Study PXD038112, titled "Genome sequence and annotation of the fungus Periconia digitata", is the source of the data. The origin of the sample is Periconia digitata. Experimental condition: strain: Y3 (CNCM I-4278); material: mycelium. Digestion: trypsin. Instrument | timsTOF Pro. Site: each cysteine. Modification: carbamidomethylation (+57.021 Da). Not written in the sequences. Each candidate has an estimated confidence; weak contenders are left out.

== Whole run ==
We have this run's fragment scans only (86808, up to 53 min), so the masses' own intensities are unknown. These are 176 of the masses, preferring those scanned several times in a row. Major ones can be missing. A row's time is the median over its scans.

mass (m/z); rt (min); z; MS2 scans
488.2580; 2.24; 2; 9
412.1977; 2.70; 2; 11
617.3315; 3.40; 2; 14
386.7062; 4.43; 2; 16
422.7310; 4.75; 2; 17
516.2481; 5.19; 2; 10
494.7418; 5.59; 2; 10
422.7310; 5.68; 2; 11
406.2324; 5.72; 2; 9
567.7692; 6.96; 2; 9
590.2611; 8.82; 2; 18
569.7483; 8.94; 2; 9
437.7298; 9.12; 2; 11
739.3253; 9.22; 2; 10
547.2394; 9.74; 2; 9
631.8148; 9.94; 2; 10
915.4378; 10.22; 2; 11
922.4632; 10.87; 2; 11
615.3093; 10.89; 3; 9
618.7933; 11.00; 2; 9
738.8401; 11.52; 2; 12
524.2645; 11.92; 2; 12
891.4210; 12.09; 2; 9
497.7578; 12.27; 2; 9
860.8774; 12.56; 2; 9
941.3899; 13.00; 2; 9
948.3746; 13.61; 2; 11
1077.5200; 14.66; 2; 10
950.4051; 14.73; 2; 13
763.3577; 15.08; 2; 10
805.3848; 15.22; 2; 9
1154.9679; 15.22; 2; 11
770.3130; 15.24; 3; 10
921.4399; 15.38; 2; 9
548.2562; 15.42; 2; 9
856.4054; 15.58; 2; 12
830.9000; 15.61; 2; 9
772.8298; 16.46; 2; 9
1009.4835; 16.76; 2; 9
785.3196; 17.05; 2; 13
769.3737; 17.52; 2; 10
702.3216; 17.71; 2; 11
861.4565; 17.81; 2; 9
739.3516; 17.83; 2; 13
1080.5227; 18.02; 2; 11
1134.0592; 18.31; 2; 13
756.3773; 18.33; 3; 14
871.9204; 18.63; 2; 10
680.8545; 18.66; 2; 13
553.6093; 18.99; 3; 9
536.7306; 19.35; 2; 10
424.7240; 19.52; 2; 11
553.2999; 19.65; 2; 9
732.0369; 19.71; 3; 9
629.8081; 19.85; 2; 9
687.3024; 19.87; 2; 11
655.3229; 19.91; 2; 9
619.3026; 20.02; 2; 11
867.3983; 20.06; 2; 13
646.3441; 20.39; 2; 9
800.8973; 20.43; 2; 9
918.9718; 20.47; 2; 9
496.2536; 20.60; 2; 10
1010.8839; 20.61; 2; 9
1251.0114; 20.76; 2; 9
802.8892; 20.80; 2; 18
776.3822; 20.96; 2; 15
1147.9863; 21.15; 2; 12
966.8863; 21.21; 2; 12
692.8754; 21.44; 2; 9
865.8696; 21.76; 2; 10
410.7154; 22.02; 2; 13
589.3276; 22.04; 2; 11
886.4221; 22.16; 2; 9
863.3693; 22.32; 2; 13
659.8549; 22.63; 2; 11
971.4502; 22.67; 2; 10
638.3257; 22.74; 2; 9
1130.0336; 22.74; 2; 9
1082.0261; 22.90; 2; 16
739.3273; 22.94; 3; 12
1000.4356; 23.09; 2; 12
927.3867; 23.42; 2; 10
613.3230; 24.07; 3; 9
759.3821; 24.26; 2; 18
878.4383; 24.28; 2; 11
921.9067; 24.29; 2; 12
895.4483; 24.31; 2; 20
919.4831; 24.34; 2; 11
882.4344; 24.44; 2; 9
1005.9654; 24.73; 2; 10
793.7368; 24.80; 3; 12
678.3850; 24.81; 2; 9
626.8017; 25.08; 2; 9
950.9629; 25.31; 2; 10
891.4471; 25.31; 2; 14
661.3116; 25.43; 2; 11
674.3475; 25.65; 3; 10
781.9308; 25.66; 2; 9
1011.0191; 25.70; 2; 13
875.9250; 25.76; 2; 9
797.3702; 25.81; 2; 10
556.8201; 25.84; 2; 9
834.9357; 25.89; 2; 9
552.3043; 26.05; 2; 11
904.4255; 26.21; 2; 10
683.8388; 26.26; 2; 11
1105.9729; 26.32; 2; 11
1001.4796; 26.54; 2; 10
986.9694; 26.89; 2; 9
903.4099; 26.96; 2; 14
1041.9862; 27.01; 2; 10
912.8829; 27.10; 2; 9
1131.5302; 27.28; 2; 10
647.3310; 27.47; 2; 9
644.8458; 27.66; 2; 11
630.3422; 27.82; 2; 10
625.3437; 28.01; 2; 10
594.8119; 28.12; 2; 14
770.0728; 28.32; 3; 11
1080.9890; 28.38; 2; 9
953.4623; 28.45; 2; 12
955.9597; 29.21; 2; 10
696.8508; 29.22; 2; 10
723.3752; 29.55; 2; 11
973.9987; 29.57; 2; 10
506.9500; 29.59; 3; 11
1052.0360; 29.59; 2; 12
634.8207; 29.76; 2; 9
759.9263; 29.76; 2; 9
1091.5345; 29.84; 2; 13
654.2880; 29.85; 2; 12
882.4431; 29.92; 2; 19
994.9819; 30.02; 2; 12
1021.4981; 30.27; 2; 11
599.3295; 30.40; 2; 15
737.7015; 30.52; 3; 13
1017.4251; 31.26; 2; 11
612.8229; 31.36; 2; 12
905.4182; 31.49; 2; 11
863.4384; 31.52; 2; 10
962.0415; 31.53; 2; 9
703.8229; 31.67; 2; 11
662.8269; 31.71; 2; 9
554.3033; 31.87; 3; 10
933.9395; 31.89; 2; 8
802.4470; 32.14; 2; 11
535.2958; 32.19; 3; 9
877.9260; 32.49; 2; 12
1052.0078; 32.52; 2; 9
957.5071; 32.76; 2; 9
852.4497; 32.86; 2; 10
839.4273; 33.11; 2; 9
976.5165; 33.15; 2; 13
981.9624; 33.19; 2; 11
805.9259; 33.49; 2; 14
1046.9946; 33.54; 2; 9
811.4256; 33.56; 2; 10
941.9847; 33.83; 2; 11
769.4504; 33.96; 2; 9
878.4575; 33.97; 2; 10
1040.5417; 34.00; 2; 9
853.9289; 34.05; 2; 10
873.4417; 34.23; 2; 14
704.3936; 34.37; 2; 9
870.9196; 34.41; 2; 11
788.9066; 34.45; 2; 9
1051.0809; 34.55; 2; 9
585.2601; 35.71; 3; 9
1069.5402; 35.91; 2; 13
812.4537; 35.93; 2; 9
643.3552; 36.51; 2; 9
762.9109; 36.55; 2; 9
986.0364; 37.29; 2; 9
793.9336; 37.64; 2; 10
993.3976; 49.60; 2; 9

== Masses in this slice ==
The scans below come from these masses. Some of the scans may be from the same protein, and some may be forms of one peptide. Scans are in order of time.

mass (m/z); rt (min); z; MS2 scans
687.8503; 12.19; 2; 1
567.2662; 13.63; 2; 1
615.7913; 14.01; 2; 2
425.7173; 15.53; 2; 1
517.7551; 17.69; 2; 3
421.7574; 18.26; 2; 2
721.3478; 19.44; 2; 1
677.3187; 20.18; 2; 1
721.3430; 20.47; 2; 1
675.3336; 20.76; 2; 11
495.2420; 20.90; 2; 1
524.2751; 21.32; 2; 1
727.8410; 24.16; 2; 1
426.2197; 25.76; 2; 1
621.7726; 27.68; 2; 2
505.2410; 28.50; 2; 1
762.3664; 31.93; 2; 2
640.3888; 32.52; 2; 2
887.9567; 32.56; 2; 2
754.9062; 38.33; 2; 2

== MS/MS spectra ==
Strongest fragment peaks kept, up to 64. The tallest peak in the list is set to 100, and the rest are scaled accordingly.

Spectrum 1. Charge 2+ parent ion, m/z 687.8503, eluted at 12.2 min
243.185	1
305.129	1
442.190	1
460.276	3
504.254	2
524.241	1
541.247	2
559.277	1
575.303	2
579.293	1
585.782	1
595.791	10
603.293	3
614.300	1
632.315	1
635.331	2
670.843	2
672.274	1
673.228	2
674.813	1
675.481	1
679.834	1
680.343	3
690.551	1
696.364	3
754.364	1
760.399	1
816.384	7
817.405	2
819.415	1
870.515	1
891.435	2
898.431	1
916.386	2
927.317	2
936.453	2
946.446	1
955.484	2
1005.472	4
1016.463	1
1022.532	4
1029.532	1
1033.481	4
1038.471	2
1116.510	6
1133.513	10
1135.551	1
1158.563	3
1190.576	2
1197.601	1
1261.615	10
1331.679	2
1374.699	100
Sequence: IKQDSVEDIEAK, probability 99%
Source protein: Proline iminopeptidase (PDIGIT_LOCUS8606, A0A9W4XL23)
Peak annotations: y4 460.276 | y5 575.303 | b10^2 579.293 | b8-NH3 898.431 | y9 1005.472 | y10-NH3 1116.510 | y10 1133.513 | y11 1261.615

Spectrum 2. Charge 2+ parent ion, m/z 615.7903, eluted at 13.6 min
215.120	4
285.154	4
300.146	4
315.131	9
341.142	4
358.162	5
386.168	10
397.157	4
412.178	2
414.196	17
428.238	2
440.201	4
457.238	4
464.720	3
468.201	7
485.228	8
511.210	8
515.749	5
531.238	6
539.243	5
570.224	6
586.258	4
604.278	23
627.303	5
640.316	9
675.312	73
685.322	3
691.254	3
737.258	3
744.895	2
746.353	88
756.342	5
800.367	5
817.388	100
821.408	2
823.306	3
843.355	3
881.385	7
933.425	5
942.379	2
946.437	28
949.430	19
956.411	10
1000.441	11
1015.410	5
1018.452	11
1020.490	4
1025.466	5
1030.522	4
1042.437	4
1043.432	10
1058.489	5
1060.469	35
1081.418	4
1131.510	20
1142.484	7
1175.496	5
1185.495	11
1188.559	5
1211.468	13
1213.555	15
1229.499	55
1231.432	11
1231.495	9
Sequence: VANEAAAEWNR, probability 99%
Source protein: Proline iminopeptidase (PDIGIT_LOCUS8606, A0A9W4XL23)
Peak annotations: b3 285.154 | b4 414.196 | a5 457.238 | y8-H2O^2 464.720 | b5-NH3 468.201 | b5 485.228 | b6-NH3 539.243 | y4-H2O 586.258 | y4 604.278 | b7 627.303 | y5 675.312 | y6 746.353 | b8 756.342 | y7-NH3 800.367 | y7 817.388 | y8 946.437 | y9-NH3 1043.432 | y9 1060.469 | y10 1131.510

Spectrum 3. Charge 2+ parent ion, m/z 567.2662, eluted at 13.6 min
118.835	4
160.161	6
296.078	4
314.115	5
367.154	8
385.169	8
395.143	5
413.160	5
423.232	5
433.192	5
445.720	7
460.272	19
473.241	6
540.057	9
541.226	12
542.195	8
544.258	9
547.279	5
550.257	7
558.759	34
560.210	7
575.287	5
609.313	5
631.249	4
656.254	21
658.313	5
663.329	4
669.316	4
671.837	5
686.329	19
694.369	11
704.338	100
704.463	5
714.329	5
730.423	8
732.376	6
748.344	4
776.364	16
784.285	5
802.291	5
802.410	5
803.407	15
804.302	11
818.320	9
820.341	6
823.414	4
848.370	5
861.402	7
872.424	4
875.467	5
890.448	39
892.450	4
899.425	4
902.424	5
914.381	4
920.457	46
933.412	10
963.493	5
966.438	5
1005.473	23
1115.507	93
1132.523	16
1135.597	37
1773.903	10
Sequence: QDSVEDIEAK, probability 99%
Source protein: Proline iminopeptidase (PDIGIT_LOCUS8606, A0A9W4XL23)
Peak annotations: b4-NH3 413.160 | y8^2 445.720 | y4 460.272 | b5-H2O 541.226 | b5-NH3 542.195 | p-NH3^2 558.759 | y5 575.287 | b6-H2O 656.254 | y6-H2O 686.329 | y6 704.338 | y7 803.407 | y8-H2O 872.424 | y8 890.448 | y9 1005.473

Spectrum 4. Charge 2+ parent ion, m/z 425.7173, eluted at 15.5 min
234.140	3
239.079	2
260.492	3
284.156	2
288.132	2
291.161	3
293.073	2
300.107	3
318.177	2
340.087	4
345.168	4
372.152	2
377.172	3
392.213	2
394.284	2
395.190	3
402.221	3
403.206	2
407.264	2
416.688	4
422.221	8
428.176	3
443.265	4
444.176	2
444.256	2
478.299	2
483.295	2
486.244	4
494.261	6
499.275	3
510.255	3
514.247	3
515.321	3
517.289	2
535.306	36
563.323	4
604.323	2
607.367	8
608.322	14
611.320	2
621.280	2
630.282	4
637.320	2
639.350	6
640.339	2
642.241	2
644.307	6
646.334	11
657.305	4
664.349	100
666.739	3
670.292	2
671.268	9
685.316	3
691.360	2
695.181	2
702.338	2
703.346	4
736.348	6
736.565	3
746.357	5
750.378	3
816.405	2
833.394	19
Sequence: WELSTSK, probability 80%
Source protein: Proline iminopeptidase (PDIGIT_LOCUS8606, A0A9W4XL23), if the peptide is right
Peak annotations: a2 288.132 | y4 422.221 | y5-H2O 517.289 | y5 535.306 | y6-H2O 646.334 | y6 664.349

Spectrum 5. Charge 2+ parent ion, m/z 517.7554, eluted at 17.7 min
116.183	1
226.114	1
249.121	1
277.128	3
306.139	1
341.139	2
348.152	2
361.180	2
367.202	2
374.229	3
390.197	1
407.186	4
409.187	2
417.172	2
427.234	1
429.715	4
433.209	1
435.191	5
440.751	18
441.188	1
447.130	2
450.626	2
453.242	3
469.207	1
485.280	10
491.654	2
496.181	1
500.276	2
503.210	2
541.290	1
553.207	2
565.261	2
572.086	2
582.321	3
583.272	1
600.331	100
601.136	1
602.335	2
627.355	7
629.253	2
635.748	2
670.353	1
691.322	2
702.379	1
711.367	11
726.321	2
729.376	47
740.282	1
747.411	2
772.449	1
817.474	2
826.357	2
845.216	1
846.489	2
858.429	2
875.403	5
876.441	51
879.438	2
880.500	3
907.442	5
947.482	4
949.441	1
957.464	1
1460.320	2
Sequence: SAFEPENLK, probability 95%
Source protein: Proline iminopeptidase (PDIGIT_LOCUS8606, A0A9W4XL23)
Peak annotations: b3 306.139 | int AFE 348.152 | b4-H2O 417.172 | y7-H2O^2 429.715 | b4 435.191 | int FEPE 503.210 | y5-H2O 582.321 | y5 600.331 | y6-H2O 711.367 | y6 729.376 | y7-H2O 858.429 | y7 876.441 | y8 947.482

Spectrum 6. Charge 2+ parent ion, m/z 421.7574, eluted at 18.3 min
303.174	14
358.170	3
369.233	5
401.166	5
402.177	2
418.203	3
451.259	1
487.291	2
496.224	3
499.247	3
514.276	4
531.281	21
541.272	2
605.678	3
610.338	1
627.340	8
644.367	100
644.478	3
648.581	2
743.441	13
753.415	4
Sequence: VVLLDQR, probability 99%
Source protein: Proline iminopeptidase (PDIGIT_LOCUS8606, A0A9W4XL23)
Peak annotations: y2 303.174 | y3 418.203 | y4 531.281 | y5-NH3 627.340 | y5 644.367 | y6 743.441

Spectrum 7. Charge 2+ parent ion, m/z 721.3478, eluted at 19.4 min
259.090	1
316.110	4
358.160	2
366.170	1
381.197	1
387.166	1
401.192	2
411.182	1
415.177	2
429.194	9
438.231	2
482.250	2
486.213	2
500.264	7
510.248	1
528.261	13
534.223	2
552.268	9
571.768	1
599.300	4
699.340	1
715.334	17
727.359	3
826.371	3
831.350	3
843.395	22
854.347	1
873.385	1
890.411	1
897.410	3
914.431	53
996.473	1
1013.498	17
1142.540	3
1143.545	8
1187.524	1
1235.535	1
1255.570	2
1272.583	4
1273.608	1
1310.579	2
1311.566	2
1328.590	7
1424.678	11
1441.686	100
Sequence: LADEVWNMQHAK, probability 90%
Source protein: Proline iminopeptidase (PDIGIT_LOCUS8606, A0A9W4XL23)
Peak annotations: int ADE 316.110 | b4-H2O 411.182 | int ADEV 415.177 | b4 429.194 | a5 500.264 | b5-H2O 510.248 | b5 528.261 | y9^2 571.768 | y7 914.431 | y8-NH3 996.473 | y8 1013.498 | y9 1142.540 | y11-H2O 1310.579 | y11-NH3 1311.566 | y11 1328.590

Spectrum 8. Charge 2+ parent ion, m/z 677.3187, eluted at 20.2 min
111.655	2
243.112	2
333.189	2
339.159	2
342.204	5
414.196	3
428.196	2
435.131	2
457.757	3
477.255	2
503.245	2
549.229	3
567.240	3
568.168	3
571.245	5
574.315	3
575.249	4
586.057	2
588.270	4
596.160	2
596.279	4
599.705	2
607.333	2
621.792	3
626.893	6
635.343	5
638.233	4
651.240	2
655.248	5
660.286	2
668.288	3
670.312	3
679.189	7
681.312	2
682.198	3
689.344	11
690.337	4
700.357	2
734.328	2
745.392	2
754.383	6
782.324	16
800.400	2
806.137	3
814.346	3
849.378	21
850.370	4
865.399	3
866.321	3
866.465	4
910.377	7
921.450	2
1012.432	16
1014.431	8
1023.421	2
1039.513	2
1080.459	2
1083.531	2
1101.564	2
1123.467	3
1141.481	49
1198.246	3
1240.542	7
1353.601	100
Sequence: LVEYCDELGQK, probability 99%
Source protein: Proline iminopeptidase (PDIGIT_LOCUS8606, A0A9W4XL23)
Peak annotations: b3 342.204 | int EYCD 568.168 | y9^2 571.245 | y5 574.315 | y6 689.344 | y7 849.378 | y8 1012.432 | y9-H2O 1123.467 | y9 1141.481 | y10 1240.542

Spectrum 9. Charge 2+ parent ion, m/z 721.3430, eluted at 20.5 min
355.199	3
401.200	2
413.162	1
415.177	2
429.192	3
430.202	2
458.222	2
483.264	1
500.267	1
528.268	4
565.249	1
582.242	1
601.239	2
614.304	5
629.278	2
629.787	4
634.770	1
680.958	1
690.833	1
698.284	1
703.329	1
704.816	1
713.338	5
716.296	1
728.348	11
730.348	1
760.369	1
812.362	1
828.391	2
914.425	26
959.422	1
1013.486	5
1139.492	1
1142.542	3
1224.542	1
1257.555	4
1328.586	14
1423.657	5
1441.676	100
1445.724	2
Same precursor as scan 7. Shared peaks include scan 7's b4, b5, y7, y8, y9 and y11.
Sequence: LADEVWNMQHAK, probability 99%
Source protein: Proline iminopeptidase (PDIGIT_LOCUS8606, A0A9W4XL23)
Peak annotations: a4 401.200 | int ADEV 415.177 | b4 429.192 | y4 483.264 | a5 500.267 | b5 528.268 | y5 614.304 | y10^2 629.278 | y6 728.348 | b7 828.391 | y7 914.425 | b8 959.422 | y8 1013.486 | y9 1142.542 | b10 1224.542 | y10 1257.555 | y11 1328.586 | p 1441.676

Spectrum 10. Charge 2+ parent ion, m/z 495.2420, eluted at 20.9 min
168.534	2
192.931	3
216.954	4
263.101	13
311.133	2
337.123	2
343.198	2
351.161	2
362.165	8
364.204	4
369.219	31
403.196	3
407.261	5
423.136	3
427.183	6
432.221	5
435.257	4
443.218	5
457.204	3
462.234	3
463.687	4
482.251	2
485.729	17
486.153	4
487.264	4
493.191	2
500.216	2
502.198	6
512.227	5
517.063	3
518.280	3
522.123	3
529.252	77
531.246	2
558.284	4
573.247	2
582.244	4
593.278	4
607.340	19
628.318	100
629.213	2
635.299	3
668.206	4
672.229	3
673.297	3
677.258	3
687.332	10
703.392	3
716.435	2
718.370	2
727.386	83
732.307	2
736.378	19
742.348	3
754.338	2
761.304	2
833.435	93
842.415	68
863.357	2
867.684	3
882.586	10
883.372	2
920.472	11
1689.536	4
Sequence: FDVVCPPR, probability 99%
Source protein: Proline iminopeptidase (PDIGIT_LOCUS8606, A0A9W4XL23)
Peak annotations: b2 263.101 | b3 362.165 | y3 369.219 | y4-NH3 512.227 | y4 529.252 | y5 628.318 | y6 727.386 | y7 842.415

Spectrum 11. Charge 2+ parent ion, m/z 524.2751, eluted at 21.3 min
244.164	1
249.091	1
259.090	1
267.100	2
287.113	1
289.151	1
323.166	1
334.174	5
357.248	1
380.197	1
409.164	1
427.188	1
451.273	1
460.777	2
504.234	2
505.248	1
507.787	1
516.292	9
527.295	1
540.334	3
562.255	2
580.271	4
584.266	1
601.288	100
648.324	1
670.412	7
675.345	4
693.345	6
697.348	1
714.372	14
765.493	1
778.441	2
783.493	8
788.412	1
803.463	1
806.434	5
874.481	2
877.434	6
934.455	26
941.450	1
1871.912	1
Sequence: LGYLPEEAR, probability 99%
Source protein: Proline iminopeptidase (PDIGIT_LOCUS8606, A0A9W4XL23)
Peak annotations: int EE 259.090 | b3 334.174 | y4 504.234 | y5-NH3 584.266 | y5 601.288 | y6-NH3 697.348 | y6 714.372 | y7 877.434 | y8 934.455

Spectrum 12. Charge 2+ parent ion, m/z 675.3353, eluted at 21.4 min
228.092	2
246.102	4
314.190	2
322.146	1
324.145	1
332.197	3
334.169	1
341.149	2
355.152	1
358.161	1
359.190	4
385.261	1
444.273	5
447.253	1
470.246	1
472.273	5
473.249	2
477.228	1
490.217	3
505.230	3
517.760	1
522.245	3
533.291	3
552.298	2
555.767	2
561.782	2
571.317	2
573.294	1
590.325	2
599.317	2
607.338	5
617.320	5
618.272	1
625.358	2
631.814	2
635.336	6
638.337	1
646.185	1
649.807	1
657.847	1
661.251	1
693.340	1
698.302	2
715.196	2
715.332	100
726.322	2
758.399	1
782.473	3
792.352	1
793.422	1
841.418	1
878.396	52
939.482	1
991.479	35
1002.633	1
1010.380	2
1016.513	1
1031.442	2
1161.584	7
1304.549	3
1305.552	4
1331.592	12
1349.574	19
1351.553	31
Sequence: STGLLYPQEADR, probability 99%
Source protein: Proline iminopeptidase (PDIGIT_LOCUS8606, A0A9W4XL23)
Peak annotations: b4 359.190 | b5 472.273 | y4 490.217 | a6 607.338 | b6-H2O 617.320 | y5 618.272 | y11^2 631.814 | b6 635.336 | y6-NH3 698.302 | y6 715.332 | y7 878.396 | y8 991.479 | y10 1161.584

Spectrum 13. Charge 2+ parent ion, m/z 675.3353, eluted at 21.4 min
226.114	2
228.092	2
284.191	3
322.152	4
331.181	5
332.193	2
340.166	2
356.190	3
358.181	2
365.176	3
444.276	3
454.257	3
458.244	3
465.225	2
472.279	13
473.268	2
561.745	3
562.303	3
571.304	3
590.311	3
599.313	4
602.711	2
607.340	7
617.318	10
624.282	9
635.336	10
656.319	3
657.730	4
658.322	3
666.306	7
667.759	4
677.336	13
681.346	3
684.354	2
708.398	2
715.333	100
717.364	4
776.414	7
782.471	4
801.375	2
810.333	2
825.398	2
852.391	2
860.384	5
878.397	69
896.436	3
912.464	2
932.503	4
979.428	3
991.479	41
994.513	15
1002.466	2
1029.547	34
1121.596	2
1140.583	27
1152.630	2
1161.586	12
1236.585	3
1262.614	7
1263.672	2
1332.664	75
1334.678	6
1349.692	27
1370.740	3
The same precursor as scan 12 and at about the same time. Recurring here: scan 12's b5, b6, y6, y7, y8 and y10.
Sequence: STGLLYPQEADR, probability 90%
Source protein: Proline iminopeptidase (PDIGIT_LOCUS8606, A0A9W4XL23)
Peak annotations: a5 444.276 | b5 472.279 | a6 607.340 | b6 635.336 | y6 715.333 | y7-H2O 860.384 | y7 878.397 | y8 991.479 | y10 1161.586

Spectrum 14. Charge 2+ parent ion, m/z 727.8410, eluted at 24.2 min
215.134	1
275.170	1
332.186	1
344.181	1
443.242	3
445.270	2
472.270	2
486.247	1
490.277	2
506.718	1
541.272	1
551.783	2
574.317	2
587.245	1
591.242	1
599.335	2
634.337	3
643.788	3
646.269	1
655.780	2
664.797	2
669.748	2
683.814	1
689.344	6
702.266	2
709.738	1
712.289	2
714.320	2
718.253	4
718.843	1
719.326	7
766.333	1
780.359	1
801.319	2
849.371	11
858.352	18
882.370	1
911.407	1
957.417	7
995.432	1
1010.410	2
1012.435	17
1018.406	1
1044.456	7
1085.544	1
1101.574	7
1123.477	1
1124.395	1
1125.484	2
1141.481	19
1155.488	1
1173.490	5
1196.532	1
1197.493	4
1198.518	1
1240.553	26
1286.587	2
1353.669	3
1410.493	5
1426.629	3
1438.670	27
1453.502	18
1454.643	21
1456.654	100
Relative to scan 8, this peptide measures about 101.04 Da heavier. Recurring here: scan 8's y5, y6, y7, y8, y9 and y10. Moved by the same mass: that scan's b3 to 443.242 (b4 here).
Sequence: TLVEYCDELGQK, probability 99%
Source protein: Proline iminopeptidase (PDIGIT_LOCUS8606, A0A9W4XL23)
Peak annotations: b2 215.134 | y2 275.170 | y3 332.186 | b4 443.242 | y4 445.270 | y8^2 506.718 | y5 574.317 | y6 689.344 | p-H2O^2 718.843 | p-NH3^2 719.326 | b6 766.333 | y7 849.371 | b8 1010.410 | y8 1012.435 | b9 1123.477 | y9 1141.481 | y10 1240.553

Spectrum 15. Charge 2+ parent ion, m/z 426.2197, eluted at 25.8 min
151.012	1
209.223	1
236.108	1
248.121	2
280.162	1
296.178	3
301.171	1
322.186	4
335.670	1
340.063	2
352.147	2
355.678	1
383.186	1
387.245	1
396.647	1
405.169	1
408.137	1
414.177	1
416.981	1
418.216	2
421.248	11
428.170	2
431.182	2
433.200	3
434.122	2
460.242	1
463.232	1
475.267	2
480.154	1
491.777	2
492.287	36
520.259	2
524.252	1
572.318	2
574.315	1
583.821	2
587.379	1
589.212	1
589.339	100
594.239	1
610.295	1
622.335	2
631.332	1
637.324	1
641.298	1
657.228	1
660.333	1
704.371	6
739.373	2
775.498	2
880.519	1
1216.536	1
Sequence: FDPAVFR, probability 99%
Source protein: Proline iminopeptidase (PDIGIT_LOCUS8606, A0A9W4XL23)
Peak annotations: y2 322.186 | int DPAV 383.186 | y3 421.248 | b4 431.182 | y4-NH3 475.267 | y4 492.287 | y5-NH3 572.318 | y5 589.339 | y6 704.371

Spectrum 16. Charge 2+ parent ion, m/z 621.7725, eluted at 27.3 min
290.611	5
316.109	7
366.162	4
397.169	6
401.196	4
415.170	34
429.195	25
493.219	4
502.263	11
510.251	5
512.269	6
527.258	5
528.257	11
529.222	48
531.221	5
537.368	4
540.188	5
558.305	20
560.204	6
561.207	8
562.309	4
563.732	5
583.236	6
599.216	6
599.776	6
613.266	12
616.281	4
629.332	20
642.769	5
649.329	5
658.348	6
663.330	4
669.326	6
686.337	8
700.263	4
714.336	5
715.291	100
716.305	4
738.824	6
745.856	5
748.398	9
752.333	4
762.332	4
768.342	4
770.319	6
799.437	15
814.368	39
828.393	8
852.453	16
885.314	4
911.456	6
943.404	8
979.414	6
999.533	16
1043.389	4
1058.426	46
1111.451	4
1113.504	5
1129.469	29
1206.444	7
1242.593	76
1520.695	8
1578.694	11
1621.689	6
Compared with scan 9, this peptide measures about 199.14 Da lighter. Shared peaks include that scan's b4, b5 and b7. Shifted by that mass: that scan's y5 to 415.170 (y3 here), y7 to 715.291 (y5 here), y9 to 943.404 (y7 here), y10 to 1058.426 (y8 here), y11 to 1129.469 (y9 here).
Sequence: LADEVWNMQH, probability 99%
Source protein: Proline iminopeptidase (PDIGIT_LOCUS8606, A0A9W4XL23)
Peak annotations: int ADE 316.109 | y3 415.170 | b4 429.195 | b5-H2O 510.251 | b5 528.257 | y4 529.222 | p-NH3^2 613.266 | b6 714.336 | y5 715.291 | y6 814.368 | b7 828.393 | y7 943.404 | y8 1058.426 | y9-H2O 1111.451 | y9 1129.469

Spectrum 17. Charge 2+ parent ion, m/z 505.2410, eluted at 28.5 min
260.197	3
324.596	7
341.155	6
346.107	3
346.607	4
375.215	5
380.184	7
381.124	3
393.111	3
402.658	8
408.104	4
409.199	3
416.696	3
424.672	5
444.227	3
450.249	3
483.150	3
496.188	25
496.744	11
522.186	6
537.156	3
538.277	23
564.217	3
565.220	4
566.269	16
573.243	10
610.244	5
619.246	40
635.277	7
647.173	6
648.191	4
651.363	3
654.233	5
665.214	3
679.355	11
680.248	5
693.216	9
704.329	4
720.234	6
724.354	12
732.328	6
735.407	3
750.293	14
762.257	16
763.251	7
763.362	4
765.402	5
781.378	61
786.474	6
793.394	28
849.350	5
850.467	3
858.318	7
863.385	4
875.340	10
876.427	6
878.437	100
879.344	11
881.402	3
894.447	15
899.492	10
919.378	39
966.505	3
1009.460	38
Sequence: MPGWYDIK, probability 99%
Source protein: Acyl-protein thioesterase 1 (PDIGIT_LOCUS1334, A0A9W4U3A8)
Peak annotations: y2 260.197 | y4 538.277 | int PGWYD 619.246 | b5 635.277 | y5 724.354 | b6 750.293 | y6 781.378 | b7 863.385 | y7 878.437

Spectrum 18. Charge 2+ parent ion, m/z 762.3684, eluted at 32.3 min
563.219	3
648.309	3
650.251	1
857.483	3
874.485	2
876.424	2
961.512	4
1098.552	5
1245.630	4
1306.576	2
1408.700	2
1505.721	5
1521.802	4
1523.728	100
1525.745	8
Sequence: DYFHSLIDSEVAK, probability 99%
Source protein: Acyl-protein thioesterase 1 (PDIGIT_LOCUS1334, A0A9W4U3A8)
Peak annotations: b4 563.219 | y6 648.309 | b5 650.251 | y8 874.485 | b7 876.424 | y9 961.512 | y10 1098.552 | y11 1245.630 | b11 1306.576 | y12 1408.700 | p 1523.728

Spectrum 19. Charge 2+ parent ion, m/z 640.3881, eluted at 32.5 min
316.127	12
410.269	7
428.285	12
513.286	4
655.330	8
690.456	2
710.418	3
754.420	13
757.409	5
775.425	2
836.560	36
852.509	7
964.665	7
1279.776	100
Sequence: [Acetyl]-AAMKPIVVPALK, probability 90%
Source protein: Acyl-protein thioesterase 1 (PDIGIT_LOCUS1334, A0A9W4U3A8)
Peak annotations: b3 316.127 | y8-NH3^2 410.269 | y4 428.285 | y8 836.560 | b8 852.509 | y9 964.665 | p 1279.776

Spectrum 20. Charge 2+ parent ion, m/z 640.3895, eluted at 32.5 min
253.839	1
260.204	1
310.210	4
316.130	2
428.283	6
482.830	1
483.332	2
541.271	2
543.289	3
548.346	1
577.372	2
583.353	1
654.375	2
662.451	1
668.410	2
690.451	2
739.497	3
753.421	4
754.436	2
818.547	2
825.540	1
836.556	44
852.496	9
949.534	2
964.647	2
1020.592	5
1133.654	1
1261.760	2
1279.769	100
Same precursor as scan 19 and at about the same time. Shared peaks include that scan's b3, b8, y4, y8 and y9.
Sequence: [Acetyl]-AAMKPIVVPALK, probability 99%
Source protein: Acyl-protein thioesterase 1 (PDIGIT_LOCUS1334, A0A9W4U3A8)
Peak annotations: int PIV 310.210 | b3 316.130 | y4 428.283 | y9^2 482.830 | b5 541.271 | y10^2 548.346 | b6 654.375 | y7 739.497 | b7 753.421 | y8 836.556 | b8 852.496 | b9 949.534 | y9 964.647 | b10 1020.592 | b11 1133.654 | p 1279.769

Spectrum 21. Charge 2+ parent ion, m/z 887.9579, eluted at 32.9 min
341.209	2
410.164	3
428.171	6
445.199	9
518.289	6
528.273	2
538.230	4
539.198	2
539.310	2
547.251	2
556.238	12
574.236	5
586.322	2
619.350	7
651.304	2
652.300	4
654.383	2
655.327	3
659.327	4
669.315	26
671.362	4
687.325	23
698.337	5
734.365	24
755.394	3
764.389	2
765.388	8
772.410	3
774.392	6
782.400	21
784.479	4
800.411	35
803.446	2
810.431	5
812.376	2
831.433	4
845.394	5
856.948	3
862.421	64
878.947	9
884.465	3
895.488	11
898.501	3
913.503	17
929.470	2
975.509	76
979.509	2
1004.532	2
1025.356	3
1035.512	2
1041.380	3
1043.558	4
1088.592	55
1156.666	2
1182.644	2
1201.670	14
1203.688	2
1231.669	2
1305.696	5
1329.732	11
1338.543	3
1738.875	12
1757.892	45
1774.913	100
Sequence: ENTTQLLIQDTETLR, probability 99%
Source protein: Proline iminopeptidase (PDIGIT_LOCUS8606, A0A9W4XL23)
Peak annotations: b4-H2O 428.171 | int NTTQ 445.199 | y4 518.289 | b5-H2O 556.238 | b5 574.236 | y5 619.350 | b6-H2O 669.315 | b6 687.325 | y6 734.365 | b7-H2O 782.400 | b7 800.411 | y7-NH3 845.394 | y7 862.421 | p-H2O^2 878.947 | b8-H2O 895.488 | b8 913.503 | y8 975.509 | y9 1088.592 | y10 1201.670 | y11 1329.732 | p 1774.913

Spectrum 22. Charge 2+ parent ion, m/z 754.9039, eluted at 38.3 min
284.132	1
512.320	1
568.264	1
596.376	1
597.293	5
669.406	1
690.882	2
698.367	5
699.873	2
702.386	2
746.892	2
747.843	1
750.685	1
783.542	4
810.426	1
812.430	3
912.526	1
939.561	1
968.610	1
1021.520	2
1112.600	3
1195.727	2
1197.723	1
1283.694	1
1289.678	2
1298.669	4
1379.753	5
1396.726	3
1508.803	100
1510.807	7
Sequence: LPWSTLTLSPLSGH, probability 85%
Source protein: Proline iminopeptidase (PDIGIT_LOCUS8606, A0A9W4XL23)
Peak annotations: y6 597.293 | y13^2 698.367 | b8 912.526 | y11 1112.600 | y12 1298.669 | p 1508.803

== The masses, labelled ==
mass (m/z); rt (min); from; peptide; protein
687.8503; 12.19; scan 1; IKQDSVEDIEAK; Proline iminopeptidase (A0A9W4XL23)
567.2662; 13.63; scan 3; QDSVEDIEAK; Proline iminopeptidase (A0A9W4XL23)
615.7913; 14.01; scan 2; VANEAAAEWNR; Proline iminopeptidase (A0A9W4XL23)
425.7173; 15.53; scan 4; WELSTSK (uncertain); Proline iminopeptidase (A0A9W4XL23), if the peptide is right
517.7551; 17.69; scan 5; SAFEPENLK; Proline iminopeptidase (A0A9W4XL23)
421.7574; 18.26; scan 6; VVLLDQR; Proline iminopeptidase (A0A9W4XL23)
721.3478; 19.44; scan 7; LADEVWNMQHAK; Proline iminopeptidase (A0A9W4XL23)
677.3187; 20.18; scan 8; LVEYCDELGQK; Proline iminopeptidase (A0A9W4XL23)
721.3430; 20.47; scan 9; LADEVWNMQHAK; Proline iminopeptidase (A0A9W4XL23)
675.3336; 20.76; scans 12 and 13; STGLLYPQEADR; Proline iminopeptidase (A0A9W4XL23)
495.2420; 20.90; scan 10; FDVVCPPR; Proline iminopeptidase (A0A9W4XL23)
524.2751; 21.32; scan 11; LGYLPEEAR; Proline iminopeptidase (A0A9W4XL23)
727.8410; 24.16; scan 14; TLVEYCDELGQK; Proline iminopeptidase (A0A9W4XL23)
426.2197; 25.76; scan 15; FDPAVFR; Proline iminopeptidase (A0A9W4XL23)
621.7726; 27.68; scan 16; LADEVWNMQH; Proline iminopeptidase (A0A9W4XL23)
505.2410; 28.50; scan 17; MPGWYDIK; Acyl-protein thioesterase 1 (A0A9W4U3A8)
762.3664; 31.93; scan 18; DYFHSLIDSEVAK; Acyl-protein thioesterase 1 (A0A9W4U3A8)
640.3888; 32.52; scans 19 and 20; [Acetyl]-AAMKPIVVPALK; Acyl-protein thioesterase 1 (A0A9W4U3A8)
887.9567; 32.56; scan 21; ENTTQLLIQDTETLR; Proline iminopeptidase (A0A9W4XL23)
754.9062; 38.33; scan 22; LPWSTLTLSPLSGH; Proline iminopeptidase (A0A9W4XL23)

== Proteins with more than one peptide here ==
- Scans 1, 2, 3, 5, 6, 7, 8, 9, 10, 11, 12, 13, 14, 15, 16, 21 and 22: 15 peptides of Proline iminopeptidase (PDIGIT_LOCUS8606, A0A9W4XL23). These scans cover residues 83-96, 109-123, 176-187, 189-197, 215-225, 233-256, 292-299 and 308-342 of its 346 residues. Scan 4 may belong here too.
- Scans 17, 18, 19 and 20: 3 peptides of Acyl-protein thioesterase 1 (PDIGIT_LOCUS1334, A0A9W4U3A8). These scans cover residues 2-13, 68-75 and 95-107 of its 238 residues.